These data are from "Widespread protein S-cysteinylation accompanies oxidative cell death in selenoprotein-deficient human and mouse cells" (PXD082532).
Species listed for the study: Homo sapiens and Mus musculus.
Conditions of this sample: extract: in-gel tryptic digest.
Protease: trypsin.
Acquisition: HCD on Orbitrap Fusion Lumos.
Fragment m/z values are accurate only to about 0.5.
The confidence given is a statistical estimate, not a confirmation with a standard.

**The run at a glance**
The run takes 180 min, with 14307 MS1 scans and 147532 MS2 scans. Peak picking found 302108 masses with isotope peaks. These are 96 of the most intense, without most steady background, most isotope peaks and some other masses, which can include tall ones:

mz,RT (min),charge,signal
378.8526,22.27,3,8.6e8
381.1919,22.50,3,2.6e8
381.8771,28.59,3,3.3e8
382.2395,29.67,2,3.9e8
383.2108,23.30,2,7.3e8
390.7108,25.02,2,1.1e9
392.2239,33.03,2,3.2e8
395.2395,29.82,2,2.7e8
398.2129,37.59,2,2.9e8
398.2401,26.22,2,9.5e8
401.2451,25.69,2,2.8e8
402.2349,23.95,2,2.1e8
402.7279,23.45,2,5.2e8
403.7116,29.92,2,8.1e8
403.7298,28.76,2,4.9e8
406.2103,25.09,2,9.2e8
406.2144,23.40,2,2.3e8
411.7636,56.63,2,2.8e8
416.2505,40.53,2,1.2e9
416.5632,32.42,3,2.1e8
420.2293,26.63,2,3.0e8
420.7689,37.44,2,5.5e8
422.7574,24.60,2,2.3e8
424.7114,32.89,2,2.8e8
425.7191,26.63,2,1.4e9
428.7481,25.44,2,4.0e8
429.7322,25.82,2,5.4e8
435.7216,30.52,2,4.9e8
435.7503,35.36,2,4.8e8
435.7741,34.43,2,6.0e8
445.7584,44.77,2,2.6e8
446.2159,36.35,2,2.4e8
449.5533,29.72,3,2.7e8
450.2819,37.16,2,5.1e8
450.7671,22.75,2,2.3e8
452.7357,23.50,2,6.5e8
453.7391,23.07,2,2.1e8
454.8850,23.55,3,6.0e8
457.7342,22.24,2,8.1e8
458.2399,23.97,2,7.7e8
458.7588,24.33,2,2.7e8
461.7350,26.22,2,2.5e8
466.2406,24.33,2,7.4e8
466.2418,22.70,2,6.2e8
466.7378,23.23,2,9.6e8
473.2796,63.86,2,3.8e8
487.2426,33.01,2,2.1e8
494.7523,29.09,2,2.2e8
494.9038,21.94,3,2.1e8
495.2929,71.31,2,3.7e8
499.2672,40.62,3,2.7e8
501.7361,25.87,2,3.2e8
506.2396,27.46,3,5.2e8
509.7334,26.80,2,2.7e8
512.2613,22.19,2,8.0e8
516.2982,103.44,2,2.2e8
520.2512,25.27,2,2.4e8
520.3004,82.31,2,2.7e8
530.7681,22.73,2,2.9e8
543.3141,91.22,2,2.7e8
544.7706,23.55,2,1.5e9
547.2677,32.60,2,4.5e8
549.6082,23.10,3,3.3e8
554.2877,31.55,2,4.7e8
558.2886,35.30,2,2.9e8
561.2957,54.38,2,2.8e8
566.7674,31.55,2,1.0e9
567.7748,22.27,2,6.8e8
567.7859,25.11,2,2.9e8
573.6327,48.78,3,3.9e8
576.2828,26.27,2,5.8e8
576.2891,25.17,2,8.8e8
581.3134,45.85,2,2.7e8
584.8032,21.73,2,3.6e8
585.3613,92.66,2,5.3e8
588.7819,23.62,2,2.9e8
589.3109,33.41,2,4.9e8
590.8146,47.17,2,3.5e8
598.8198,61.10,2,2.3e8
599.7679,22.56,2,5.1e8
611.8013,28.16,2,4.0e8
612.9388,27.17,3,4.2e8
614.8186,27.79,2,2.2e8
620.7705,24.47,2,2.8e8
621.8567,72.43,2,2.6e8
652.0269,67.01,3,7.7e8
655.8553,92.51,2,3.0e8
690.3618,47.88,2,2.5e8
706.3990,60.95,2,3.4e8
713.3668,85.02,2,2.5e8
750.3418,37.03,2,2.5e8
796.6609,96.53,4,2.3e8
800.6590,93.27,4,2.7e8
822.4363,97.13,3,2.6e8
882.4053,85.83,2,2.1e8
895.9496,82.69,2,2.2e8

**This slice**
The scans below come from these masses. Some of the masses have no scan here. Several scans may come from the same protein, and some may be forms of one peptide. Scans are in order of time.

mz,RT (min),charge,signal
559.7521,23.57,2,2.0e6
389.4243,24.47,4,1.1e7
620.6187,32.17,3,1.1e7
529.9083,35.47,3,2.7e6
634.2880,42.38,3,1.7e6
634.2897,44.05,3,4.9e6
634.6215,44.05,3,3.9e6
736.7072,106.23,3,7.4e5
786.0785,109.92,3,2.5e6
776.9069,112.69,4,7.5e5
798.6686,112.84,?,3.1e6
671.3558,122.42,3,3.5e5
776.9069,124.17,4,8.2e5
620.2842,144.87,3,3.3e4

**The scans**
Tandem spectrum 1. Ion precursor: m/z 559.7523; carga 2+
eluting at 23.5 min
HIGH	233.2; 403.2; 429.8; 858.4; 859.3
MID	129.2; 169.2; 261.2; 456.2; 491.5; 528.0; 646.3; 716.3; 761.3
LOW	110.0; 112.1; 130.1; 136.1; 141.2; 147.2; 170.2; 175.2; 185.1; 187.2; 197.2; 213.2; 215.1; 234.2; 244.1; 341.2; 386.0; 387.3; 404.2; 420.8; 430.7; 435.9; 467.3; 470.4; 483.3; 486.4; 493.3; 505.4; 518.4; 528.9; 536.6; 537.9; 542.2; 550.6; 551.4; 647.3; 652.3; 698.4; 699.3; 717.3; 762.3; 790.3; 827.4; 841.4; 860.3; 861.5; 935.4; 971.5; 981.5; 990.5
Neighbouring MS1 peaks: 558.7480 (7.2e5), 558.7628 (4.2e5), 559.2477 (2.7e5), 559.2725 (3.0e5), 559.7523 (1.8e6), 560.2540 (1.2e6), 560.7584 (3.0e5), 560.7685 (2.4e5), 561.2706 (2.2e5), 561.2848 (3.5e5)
Assigned peaks:
175.2	y1
403.2	y2
646.3	y4
761.3	y5
858.4	y6
429.8	y6^2
971.5	y7
486.4	y7^2
261.2	b2
716.3	b6
841.4	y6-NH3
698.4	b6-H2O
233.2	a2
404.2	y2 M+1
647.3	y4 M+1
717.3	b6 M+1
762.3	y5 M+1
859.3	y6 M+1
Peptide candidates: {"M(+15.99)LPDKDC(+125.05)R": 0.99}
From: Cofilin-1 (CFL1, P23528, Homo sapiens)

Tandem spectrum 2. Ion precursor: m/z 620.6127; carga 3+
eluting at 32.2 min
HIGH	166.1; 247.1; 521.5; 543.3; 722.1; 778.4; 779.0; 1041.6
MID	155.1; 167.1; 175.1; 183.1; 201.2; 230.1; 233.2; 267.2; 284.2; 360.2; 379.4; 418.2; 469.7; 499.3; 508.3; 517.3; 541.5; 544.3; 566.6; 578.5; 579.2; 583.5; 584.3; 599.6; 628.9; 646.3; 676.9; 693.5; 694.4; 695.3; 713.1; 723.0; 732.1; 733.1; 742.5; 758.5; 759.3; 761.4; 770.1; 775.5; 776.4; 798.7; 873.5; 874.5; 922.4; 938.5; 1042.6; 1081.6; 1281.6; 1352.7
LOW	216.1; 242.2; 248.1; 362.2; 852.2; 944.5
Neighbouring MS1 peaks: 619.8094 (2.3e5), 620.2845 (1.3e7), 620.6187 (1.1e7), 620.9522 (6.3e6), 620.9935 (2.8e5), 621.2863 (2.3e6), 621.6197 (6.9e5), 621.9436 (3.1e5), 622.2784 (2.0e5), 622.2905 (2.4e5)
Assigned peaks:
175.1	y1
418.2	y3
517.3	y4
646.3	y5
775.5	y6
938.5	y7
469.7	y7^2
1281.6	y9
1352.7	y10
676.9	y10^2
267.2	b2
508.3	b4
579.2	b5
694.4	b6
922.4	b7
543.3	b8^2
722.1	b11^2
499.3	y4-H2O
362.2	b3-H2O
713.1	b11-H2O^2
776.4	y6 M+1
Peptide candidates: {"HELQAN(+0.98)C(+125.05)YEEVKDR": 0.99}
From: Cofilin-1 (CFL1, P23528, Homo sapiens)

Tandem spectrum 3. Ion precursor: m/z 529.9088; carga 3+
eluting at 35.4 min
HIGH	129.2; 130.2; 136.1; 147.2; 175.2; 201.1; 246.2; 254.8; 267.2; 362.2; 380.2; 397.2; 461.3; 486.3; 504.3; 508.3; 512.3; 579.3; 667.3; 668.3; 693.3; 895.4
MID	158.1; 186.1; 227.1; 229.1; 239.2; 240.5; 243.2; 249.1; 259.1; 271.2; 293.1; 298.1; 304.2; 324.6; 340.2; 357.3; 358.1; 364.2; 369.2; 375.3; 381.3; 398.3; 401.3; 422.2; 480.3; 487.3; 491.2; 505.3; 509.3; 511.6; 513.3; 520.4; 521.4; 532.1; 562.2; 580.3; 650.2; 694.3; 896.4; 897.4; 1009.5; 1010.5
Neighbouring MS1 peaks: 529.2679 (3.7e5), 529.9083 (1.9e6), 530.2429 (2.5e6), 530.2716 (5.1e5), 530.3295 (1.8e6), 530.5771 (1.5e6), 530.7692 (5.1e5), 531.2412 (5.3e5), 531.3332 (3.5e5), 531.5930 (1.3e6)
Relative to scan 2, the neutral mass is about 272.11 Da lighter. Shared peaks include that scan's b2, b4 and b5. Moved by the same mass: scan 2's y9 to 1009.5 (y7 here).
Assigned peaks:
147.2	y1
246.2	y2
375.3	y3
504.3	y4
667.3	y5
895.4	y6
1009.5	y7
267.2	b2
380.2	b3
508.3	b4
254.8	b4^2
579.3	b5
693.3	b6
461.3	b7^2
129.2	y1-H2O
229.1	y2-NH3
357.3	y3-H2O
249.1	b2-H2O
362.2	b3-H2O
491.2	b4-NH3
239.2	a2
480.3	a4
136.1	Imm-Y
381.3	b3 M+1
509.3	b4 M+1
580.3	b5 M+1
668.3	y5 M+1
694.3	b6 M+1
896.4	y6 M+1
1010.5	y7 M+1
Peptide candidates: {"HELQANC(+125.05)YEEVK": 0.99}
From: Cofilin-1 (CFL1, P23528, Homo sapiens)

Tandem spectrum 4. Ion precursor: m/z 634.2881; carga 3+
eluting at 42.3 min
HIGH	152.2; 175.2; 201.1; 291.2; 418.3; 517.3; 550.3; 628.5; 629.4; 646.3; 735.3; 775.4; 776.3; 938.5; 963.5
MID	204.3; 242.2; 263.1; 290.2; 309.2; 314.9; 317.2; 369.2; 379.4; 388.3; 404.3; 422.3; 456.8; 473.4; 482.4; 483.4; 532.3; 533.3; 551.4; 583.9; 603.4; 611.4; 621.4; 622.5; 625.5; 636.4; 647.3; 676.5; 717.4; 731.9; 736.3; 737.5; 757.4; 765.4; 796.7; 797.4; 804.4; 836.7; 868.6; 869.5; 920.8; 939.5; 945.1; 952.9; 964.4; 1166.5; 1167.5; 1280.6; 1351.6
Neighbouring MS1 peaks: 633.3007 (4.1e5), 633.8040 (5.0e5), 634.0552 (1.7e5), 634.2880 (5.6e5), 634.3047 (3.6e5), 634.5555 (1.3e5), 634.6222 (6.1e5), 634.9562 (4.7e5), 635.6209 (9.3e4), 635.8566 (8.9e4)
Against scan 2, this peptide measures about 41.03 Da heavier. The peaks in common include that scan's y1, y3, y4, y5, y6, y7 and y10^2. Moved by the same mass: scan 2's b6 to 735.3, b7 to 963.5.
Assigned peaks:
175.2	y1
290.2	y2
418.3	y3
517.3	y4
646.3	y5
775.4	y6
388.3	y6^2
938.5	y7
1166.5	y8
583.9	y8^2
1280.6	y9
1351.6	y10
676.5	y10^2
309.2	b2
422.3	b3
550.3	b4
621.4	b5
735.3	b6
963.5	b7
482.4	b7^2
757.4	y6-H2O
291.2	b2-H2O
532.3	b4-H2O
603.4	b5-H2O
717.4	b6-H2O
473.4	b7-H2O^2
152.2	a1
551.4	b4 M+1
647.3	y5 M+1
736.3	b6 M+1
776.3	y6 M+1
939.5	y7 M+1
964.4	b7 M+1
1167.5	y8 M+1
Peptide candidates: {"(+42.01)-HELQANC(+125.05)YEEVKDR": 0.85}
From: Cofilin-1 (CFL1, P23528, Homo sapiens)

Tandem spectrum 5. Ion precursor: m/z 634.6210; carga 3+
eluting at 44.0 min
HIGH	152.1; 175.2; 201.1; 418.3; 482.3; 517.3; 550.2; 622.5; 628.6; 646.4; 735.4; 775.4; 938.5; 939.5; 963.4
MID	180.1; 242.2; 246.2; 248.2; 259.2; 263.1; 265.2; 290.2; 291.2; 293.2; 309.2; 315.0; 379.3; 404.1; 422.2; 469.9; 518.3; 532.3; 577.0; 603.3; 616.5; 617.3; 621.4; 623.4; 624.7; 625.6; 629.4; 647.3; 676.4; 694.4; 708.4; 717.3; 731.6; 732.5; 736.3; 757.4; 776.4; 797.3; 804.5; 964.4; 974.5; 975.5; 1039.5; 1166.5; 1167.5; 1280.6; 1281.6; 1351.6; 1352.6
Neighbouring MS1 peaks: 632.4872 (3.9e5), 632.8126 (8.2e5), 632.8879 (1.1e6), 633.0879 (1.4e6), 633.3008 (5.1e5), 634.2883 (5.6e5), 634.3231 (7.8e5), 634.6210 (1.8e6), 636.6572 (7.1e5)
Assigned peaks:
175.2	y1
290.2	y2
418.3	y3
517.3	y4
259.2	y4^2
646.4	y5
775.4	y6
938.5	y7
469.9	y7^2
1166.5	y8
1280.6	y9
1351.6	y10
676.4	y10^2
757.4	y6-H2O
708.4	a6
518.3	y4 M+1
647.3	y5 M+1
776.4	y6 M+1
939.5	y7 M+1
1167.5	y8 M+1
1281.6	y9 M+1
1352.6	y10 M+1
Peptide candidates: {"(+43.01)-HELQANC(+125.05)YEEVKDR": 0.30}
From: Cofilin-1 (CFL1, P23528, Homo sapiens), if the peptide is right

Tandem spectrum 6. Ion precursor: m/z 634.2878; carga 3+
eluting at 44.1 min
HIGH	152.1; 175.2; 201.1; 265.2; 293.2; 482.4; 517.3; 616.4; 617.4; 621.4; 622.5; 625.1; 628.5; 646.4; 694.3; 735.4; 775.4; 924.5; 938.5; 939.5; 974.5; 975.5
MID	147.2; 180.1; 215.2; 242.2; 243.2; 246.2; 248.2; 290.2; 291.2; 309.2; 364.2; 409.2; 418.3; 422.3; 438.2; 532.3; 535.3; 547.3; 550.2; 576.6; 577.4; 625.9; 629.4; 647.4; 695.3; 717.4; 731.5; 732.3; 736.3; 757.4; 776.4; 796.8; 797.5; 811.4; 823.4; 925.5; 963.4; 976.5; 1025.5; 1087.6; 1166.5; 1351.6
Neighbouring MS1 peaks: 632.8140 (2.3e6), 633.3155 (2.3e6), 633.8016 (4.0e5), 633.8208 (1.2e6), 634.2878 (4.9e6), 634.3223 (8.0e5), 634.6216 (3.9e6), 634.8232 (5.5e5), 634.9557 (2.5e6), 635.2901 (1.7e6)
The same precursor as scan 4, but 2 min later. Recurring here: that scan's y2, y3, y4, y5, y6, y7, y8 and y10.
Assigned peaks:
175.2	y1
290.2	y2
418.3	y3
517.3	y4
646.4	y5
775.4	y6
938.5	y7
1166.5	y8
1351.6	y10
796.8	y12^2
180.1	b1
309.2	b2
422.3	b3
550.2	b4
621.4	b5
735.4	b6
963.4	b7
482.4	b7^2
576.6	b13^3
757.4	y6-H2O
731.5	y11-H2O^2
291.2	b2-H2O
532.3	b4-H2O
717.4	b6-H2O
152.1	a1
647.4	y5 M+1
736.3	b6 M+1
776.4	y6 M+1
939.5	y7 M+1
Peptide candidates: {"(+42.01)-HELQANC(+125.05)YEEVKDR": 0.85}
From: Cofilin-1 (CFL1, P23528, Homo sapiens)

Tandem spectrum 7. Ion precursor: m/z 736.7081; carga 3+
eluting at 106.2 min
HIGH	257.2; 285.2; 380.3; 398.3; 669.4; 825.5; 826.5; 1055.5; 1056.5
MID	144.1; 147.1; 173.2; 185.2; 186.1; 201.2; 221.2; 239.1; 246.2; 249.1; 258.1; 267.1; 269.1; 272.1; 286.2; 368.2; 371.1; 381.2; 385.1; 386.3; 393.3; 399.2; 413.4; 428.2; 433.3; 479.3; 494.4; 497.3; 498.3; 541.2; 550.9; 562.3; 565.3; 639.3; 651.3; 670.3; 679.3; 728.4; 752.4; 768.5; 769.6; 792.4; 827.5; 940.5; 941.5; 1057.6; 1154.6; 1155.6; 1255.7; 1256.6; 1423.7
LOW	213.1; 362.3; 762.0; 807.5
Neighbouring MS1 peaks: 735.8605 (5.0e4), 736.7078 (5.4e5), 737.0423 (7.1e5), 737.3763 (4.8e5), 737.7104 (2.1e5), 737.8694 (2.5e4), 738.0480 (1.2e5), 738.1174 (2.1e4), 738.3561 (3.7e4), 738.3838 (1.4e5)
Assigned peaks:
147.1	y1
246.2	y2
393.3	y3
494.4	y4
565.3	y5
728.4	y6
940.5	y8
1055.5	y9
1154.6	y10
1255.7	y11
285.2	b2
398.3	b3
497.3	b4
669.4	b6
768.5	b7
1423.7	y13-NH3
267.1	b2-H2O
380.3	b3-H2O
479.3	b4-H2O
144.1	a1
257.2	a2
413.4	y7^2 or b8^2
825.5	y7 or b8
381.2	b3-H2O M+1
399.2	b3 M+1
498.3	b4 M+1
670.3	b6 M+1
941.5	y8 M+1
1056.5	y9 M+1
1155.6	y10 M+1
1256.6	y11 M+1
Peptide candidates: {"(+42.01)-EILVGDVGQTVDDPYATFVK": 0.60}
From: Cofilin-1 (CFL1, P23528, Homo sapiens), if the peptide is right

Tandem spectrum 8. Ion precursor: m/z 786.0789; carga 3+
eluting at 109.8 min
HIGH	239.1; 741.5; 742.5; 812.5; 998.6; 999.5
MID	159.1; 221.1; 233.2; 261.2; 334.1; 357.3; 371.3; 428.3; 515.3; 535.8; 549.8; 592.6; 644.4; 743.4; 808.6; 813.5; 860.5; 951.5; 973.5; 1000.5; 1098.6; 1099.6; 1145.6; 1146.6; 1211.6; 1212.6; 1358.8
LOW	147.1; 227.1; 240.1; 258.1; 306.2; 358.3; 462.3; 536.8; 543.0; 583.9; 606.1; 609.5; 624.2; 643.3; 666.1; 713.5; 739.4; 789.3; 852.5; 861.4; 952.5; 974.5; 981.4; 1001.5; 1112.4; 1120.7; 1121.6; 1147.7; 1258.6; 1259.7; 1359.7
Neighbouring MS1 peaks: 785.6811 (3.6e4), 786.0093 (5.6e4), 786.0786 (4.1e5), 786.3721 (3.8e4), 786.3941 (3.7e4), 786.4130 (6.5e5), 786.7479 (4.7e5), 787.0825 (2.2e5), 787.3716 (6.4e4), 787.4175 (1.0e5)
Assigned peaks:
147.1	y1
357.3	y3
428.3	y4
515.3	y5
258.1	y5^2
644.4	y6
741.5	y7
371.3	y7^2
812.5	y8
998.6	y9
1145.6	y10
1258.6	y11
239.1	b2
739.4	b6
852.5	b7
951.5	b8
1098.6	b9
549.8	b9^2
1211.6	b10
1358.8	b11
808.6	b13^2
221.1	b2-H2O
159.1	Imm-W
358.3	y3 M+1
742.5	y7 M+1
813.5	y8 M+1
952.5	b8 M+1
999.5	y9 M+1
1099.6	b9 M+1
1146.6	y10 M+1
1359.7	b11 M+1
Peptide candidates: {"ESKKEDLVFIFWAPESAPLK plus a sodium ion in place of a proton (+21.982 Da), site not determined": 0.90}
From: Cofilin-1 (CFL1, P23528, Homo sapiens) (or a close relative)

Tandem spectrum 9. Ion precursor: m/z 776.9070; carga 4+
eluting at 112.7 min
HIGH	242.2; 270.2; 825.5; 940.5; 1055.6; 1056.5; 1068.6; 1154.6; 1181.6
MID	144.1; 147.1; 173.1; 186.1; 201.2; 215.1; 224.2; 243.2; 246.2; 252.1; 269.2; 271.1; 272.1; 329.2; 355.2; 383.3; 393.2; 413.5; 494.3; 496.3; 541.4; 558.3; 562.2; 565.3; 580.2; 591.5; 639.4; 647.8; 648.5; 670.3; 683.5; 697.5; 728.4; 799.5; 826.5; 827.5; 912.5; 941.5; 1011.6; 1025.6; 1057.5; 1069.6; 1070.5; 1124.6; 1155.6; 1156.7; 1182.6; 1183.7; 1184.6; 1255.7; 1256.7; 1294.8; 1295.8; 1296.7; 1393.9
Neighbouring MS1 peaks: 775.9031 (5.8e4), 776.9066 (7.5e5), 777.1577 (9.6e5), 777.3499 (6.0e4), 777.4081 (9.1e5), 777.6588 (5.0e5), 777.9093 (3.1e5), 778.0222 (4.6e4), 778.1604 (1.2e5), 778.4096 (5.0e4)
Assigned peaks:
147.1	y1
246.2	y2
393.2	y3
494.3	y4
565.3	y5
728.4	y6
825.5	y7
413.5	y7^2
940.5	y8
1055.6	y9
1154.6	y10
1255.7	y11
270.2	b2
383.3	b3
496.3	b4
1068.6	b9
1181.6	b10
591.5	b10^2
1294.8	b11
1393.9	b12
697.5	b12^2
1025.6	b19^2
252.1	b2-H2O
242.2	a2
355.2	a3
826.5	y7 M+1
941.5	y8 M+1
1056.5	y9 M+1
1069.6	b9 M+1
1155.6	y10 M+1
1182.6	b10 M+1
1256.7	y11 M+1
1295.8	b11 M+1
Peptide candidates: {"(+42.01)-NIILEEGKEILVGDVGQTVDDPYATFVK": 0.75}
From: Cofilin-1 (CFL1, P23528, Homo sapiens), if the peptide is right

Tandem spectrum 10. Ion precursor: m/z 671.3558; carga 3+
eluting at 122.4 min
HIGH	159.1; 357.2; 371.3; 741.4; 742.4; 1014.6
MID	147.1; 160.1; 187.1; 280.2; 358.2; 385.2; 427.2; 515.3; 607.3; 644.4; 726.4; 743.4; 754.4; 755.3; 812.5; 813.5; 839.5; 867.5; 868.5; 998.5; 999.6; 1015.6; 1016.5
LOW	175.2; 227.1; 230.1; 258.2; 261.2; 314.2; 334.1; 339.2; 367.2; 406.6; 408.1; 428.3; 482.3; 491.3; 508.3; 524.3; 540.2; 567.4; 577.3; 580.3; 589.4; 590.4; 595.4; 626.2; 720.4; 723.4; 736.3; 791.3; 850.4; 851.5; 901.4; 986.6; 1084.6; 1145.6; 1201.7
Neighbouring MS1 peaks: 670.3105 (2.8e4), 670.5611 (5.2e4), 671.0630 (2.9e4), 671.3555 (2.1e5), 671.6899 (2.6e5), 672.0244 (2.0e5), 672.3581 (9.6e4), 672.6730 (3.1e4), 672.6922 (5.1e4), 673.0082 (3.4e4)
Relative to scan 8, this peptide measures about 344.17 Da lighter. Shared peaks include scan 8's y5, y5^2, y6, y7, y7^2, y8, y9 and y10. Moved by the same mass: that scan's b7 to 508.3 (b4 here), b8 to 607.3 (b5 here), b9 to 754.4 (b6 here), b10 to 867.5 (b7 here), b11 to 1014.6 (b8 here).
Assigned peaks:
147.1	y1
357.2	y3
515.3	y5
258.2	y5^2
644.4	y6
741.4	y7
371.3	y7^2
812.5	y8
998.5	y9
1145.6	y10
280.2	b2
508.3	b4
607.3	b5
754.4	b6
867.5	b7
1014.6	b8
339.2	y3-H2O
723.4	y7-H2O
736.3	b6-H2O
850.4	b7-NH3
367.2	a3
726.4	a6
839.5	a7
159.1	Imm-W
358.2	y3 M+1
742.4	y7 M+1
755.3	b6 M+1
813.5	y8 M+1
851.5	b7-NH3 M+1
868.5	b7 M+1
999.6	y9 M+1
1015.6	b8 M+1
Peptide candidates: {"KEDLVFIFWAPESAPLK with a sodium ion in place of a proton (+21.982 Da); the site is not settled": 0.90}
From: Cofilin-1 (CFL1, P23528, Homo sapiens) (or a close relative)

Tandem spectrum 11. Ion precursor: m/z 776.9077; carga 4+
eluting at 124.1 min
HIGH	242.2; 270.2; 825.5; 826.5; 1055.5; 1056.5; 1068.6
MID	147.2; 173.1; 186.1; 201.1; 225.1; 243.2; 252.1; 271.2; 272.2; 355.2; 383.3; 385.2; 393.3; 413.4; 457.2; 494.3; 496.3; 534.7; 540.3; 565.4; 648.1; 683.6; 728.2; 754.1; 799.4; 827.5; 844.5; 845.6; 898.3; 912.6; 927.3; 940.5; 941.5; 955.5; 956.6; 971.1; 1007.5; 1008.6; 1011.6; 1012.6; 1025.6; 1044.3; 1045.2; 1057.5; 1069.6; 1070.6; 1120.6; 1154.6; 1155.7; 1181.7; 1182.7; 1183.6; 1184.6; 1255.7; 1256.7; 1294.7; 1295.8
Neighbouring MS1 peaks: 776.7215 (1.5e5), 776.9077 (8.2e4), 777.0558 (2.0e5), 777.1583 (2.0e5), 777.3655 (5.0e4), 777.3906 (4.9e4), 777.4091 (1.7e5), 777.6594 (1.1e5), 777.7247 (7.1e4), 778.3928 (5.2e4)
Assigned peaks:
147.2	y1
393.3	y3
494.3	y4
565.4	y5
825.5	y7
413.4	y7^2
940.5	y8
1055.5	y9
1154.6	y10
1255.7	y11
270.2	b2
383.3	b3
496.3	b4
1068.6	b9
534.7	b9^2
1181.7	b10
1294.7	b11
648.1	b11^2
1025.6	b19^2
252.1	b2-H2O
242.2	a2
355.2	a3
826.5	y7 M+1
941.5	y8 M+1
1056.5	y9 M+1
1069.6	b9 M+1
1155.7	y10 M+1
1182.7	b10 M+1
1256.7	y11 M+1
1295.8	b11 M+1
Peptide candidates: {"(+42.01)-NIILEEGKEILVGDVGQTVDDPYATFVK": 0.80}
From: Cofilin-1 (CFL1, P23528, Homo sapiens), if the peptide is right

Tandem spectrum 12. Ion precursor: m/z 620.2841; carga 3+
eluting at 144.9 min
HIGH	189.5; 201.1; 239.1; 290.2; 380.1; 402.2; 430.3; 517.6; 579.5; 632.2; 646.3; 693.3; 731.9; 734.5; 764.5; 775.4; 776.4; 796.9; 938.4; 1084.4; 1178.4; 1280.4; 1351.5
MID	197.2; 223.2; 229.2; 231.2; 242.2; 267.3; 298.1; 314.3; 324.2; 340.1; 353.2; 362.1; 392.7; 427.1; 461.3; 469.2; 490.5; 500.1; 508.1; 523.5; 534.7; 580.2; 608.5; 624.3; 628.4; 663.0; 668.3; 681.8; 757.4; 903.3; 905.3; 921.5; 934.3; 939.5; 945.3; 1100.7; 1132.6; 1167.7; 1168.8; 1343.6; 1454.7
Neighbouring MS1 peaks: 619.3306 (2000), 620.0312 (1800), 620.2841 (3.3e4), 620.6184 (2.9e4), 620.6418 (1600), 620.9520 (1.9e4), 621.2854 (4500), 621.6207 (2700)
Compared with scan 2, the neutral mass is about 0.99 Da lighter. Recurring here: scan 2's b2, b4, y4, y5, y6 and y7.
Assigned peaks:
290.2	y2
517.6	y4
646.3	y5
775.4	y6
938.4	y7
1280.4	y9
1351.5	y10
796.9	y12^2
267.3	b2
380.1	b3
508.1	b4
693.3	b6
921.5	b7
1084.4	b8
628.4	y5-H2O
757.4	y6-H2O
362.1	b3-H2O
903.3	b7-H2O
663.0	b10-H2O^2
239.1	a2
939.5	y7 M+1
Peptide candidates: {"HELQANC(+125.05)YEEVKDR": 0.99}
From: Cofilin-1 (CFL1, P23528, Homo sapiens)

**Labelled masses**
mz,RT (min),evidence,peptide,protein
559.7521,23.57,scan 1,M(+15.99)LPDKDC(+125.05)R,CFL1
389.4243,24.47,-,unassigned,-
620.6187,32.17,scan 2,HELQAN(+0.98)C(+125.05)YEEVKDR,CFL1
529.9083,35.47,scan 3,HELQANC(+125.05)YEEVK,CFL1
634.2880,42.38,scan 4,(+42.01)-HELQANC(+125.05)YEEVKDR,CFL1
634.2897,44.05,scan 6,(+42.01)-HELQANC(+125.05)YEEVKDR,CFL1
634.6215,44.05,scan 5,(+43.01)-HELQANC(+125.05)YEEVKDR (only a guess),"CFL1, if the peptide is right"
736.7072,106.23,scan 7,(+42.01)-EILVGDVGQTVDDPYATFVK (uncertain),"CFL1, if the peptide is right"
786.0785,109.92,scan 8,ESKKEDLVFIFWAPESAPLK + a sodium ion in place of a proton (+21.982 Da) (site open),CFL1 (or a close relative)
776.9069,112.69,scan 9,(+42.01)-NIILEEGKEILVGDVGQTVDDPYATFVK (uncertain),"CFL1, if the peptide is right"
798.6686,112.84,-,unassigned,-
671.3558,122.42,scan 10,"KEDLVFIFWAPESAPLK, carrying a sodium ion in place of a proton (+21.982 Da) at an undetermined site",CFL1 (or a close relative)
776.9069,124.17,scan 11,(+42.01)-NIILEEGKEILVGDVGQTVDDPYATFVK (uncertain),"CFL1, if the peptide is right"
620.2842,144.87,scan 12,HELQANC(+125.05)YEEVKDR,CFL1

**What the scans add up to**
- Scans 1, 2, 3, 4, 6, 8, 10 and 12: 5 peptides of Cofilin-1 (CFL1, P23528, Homo sapiens). These scans cover residues 74-81, 93-112 and 133-146 of its 166 residues. 2 of the peptides could also come from a close relative. Scans 5, 7, 9 and 11 may belong here too.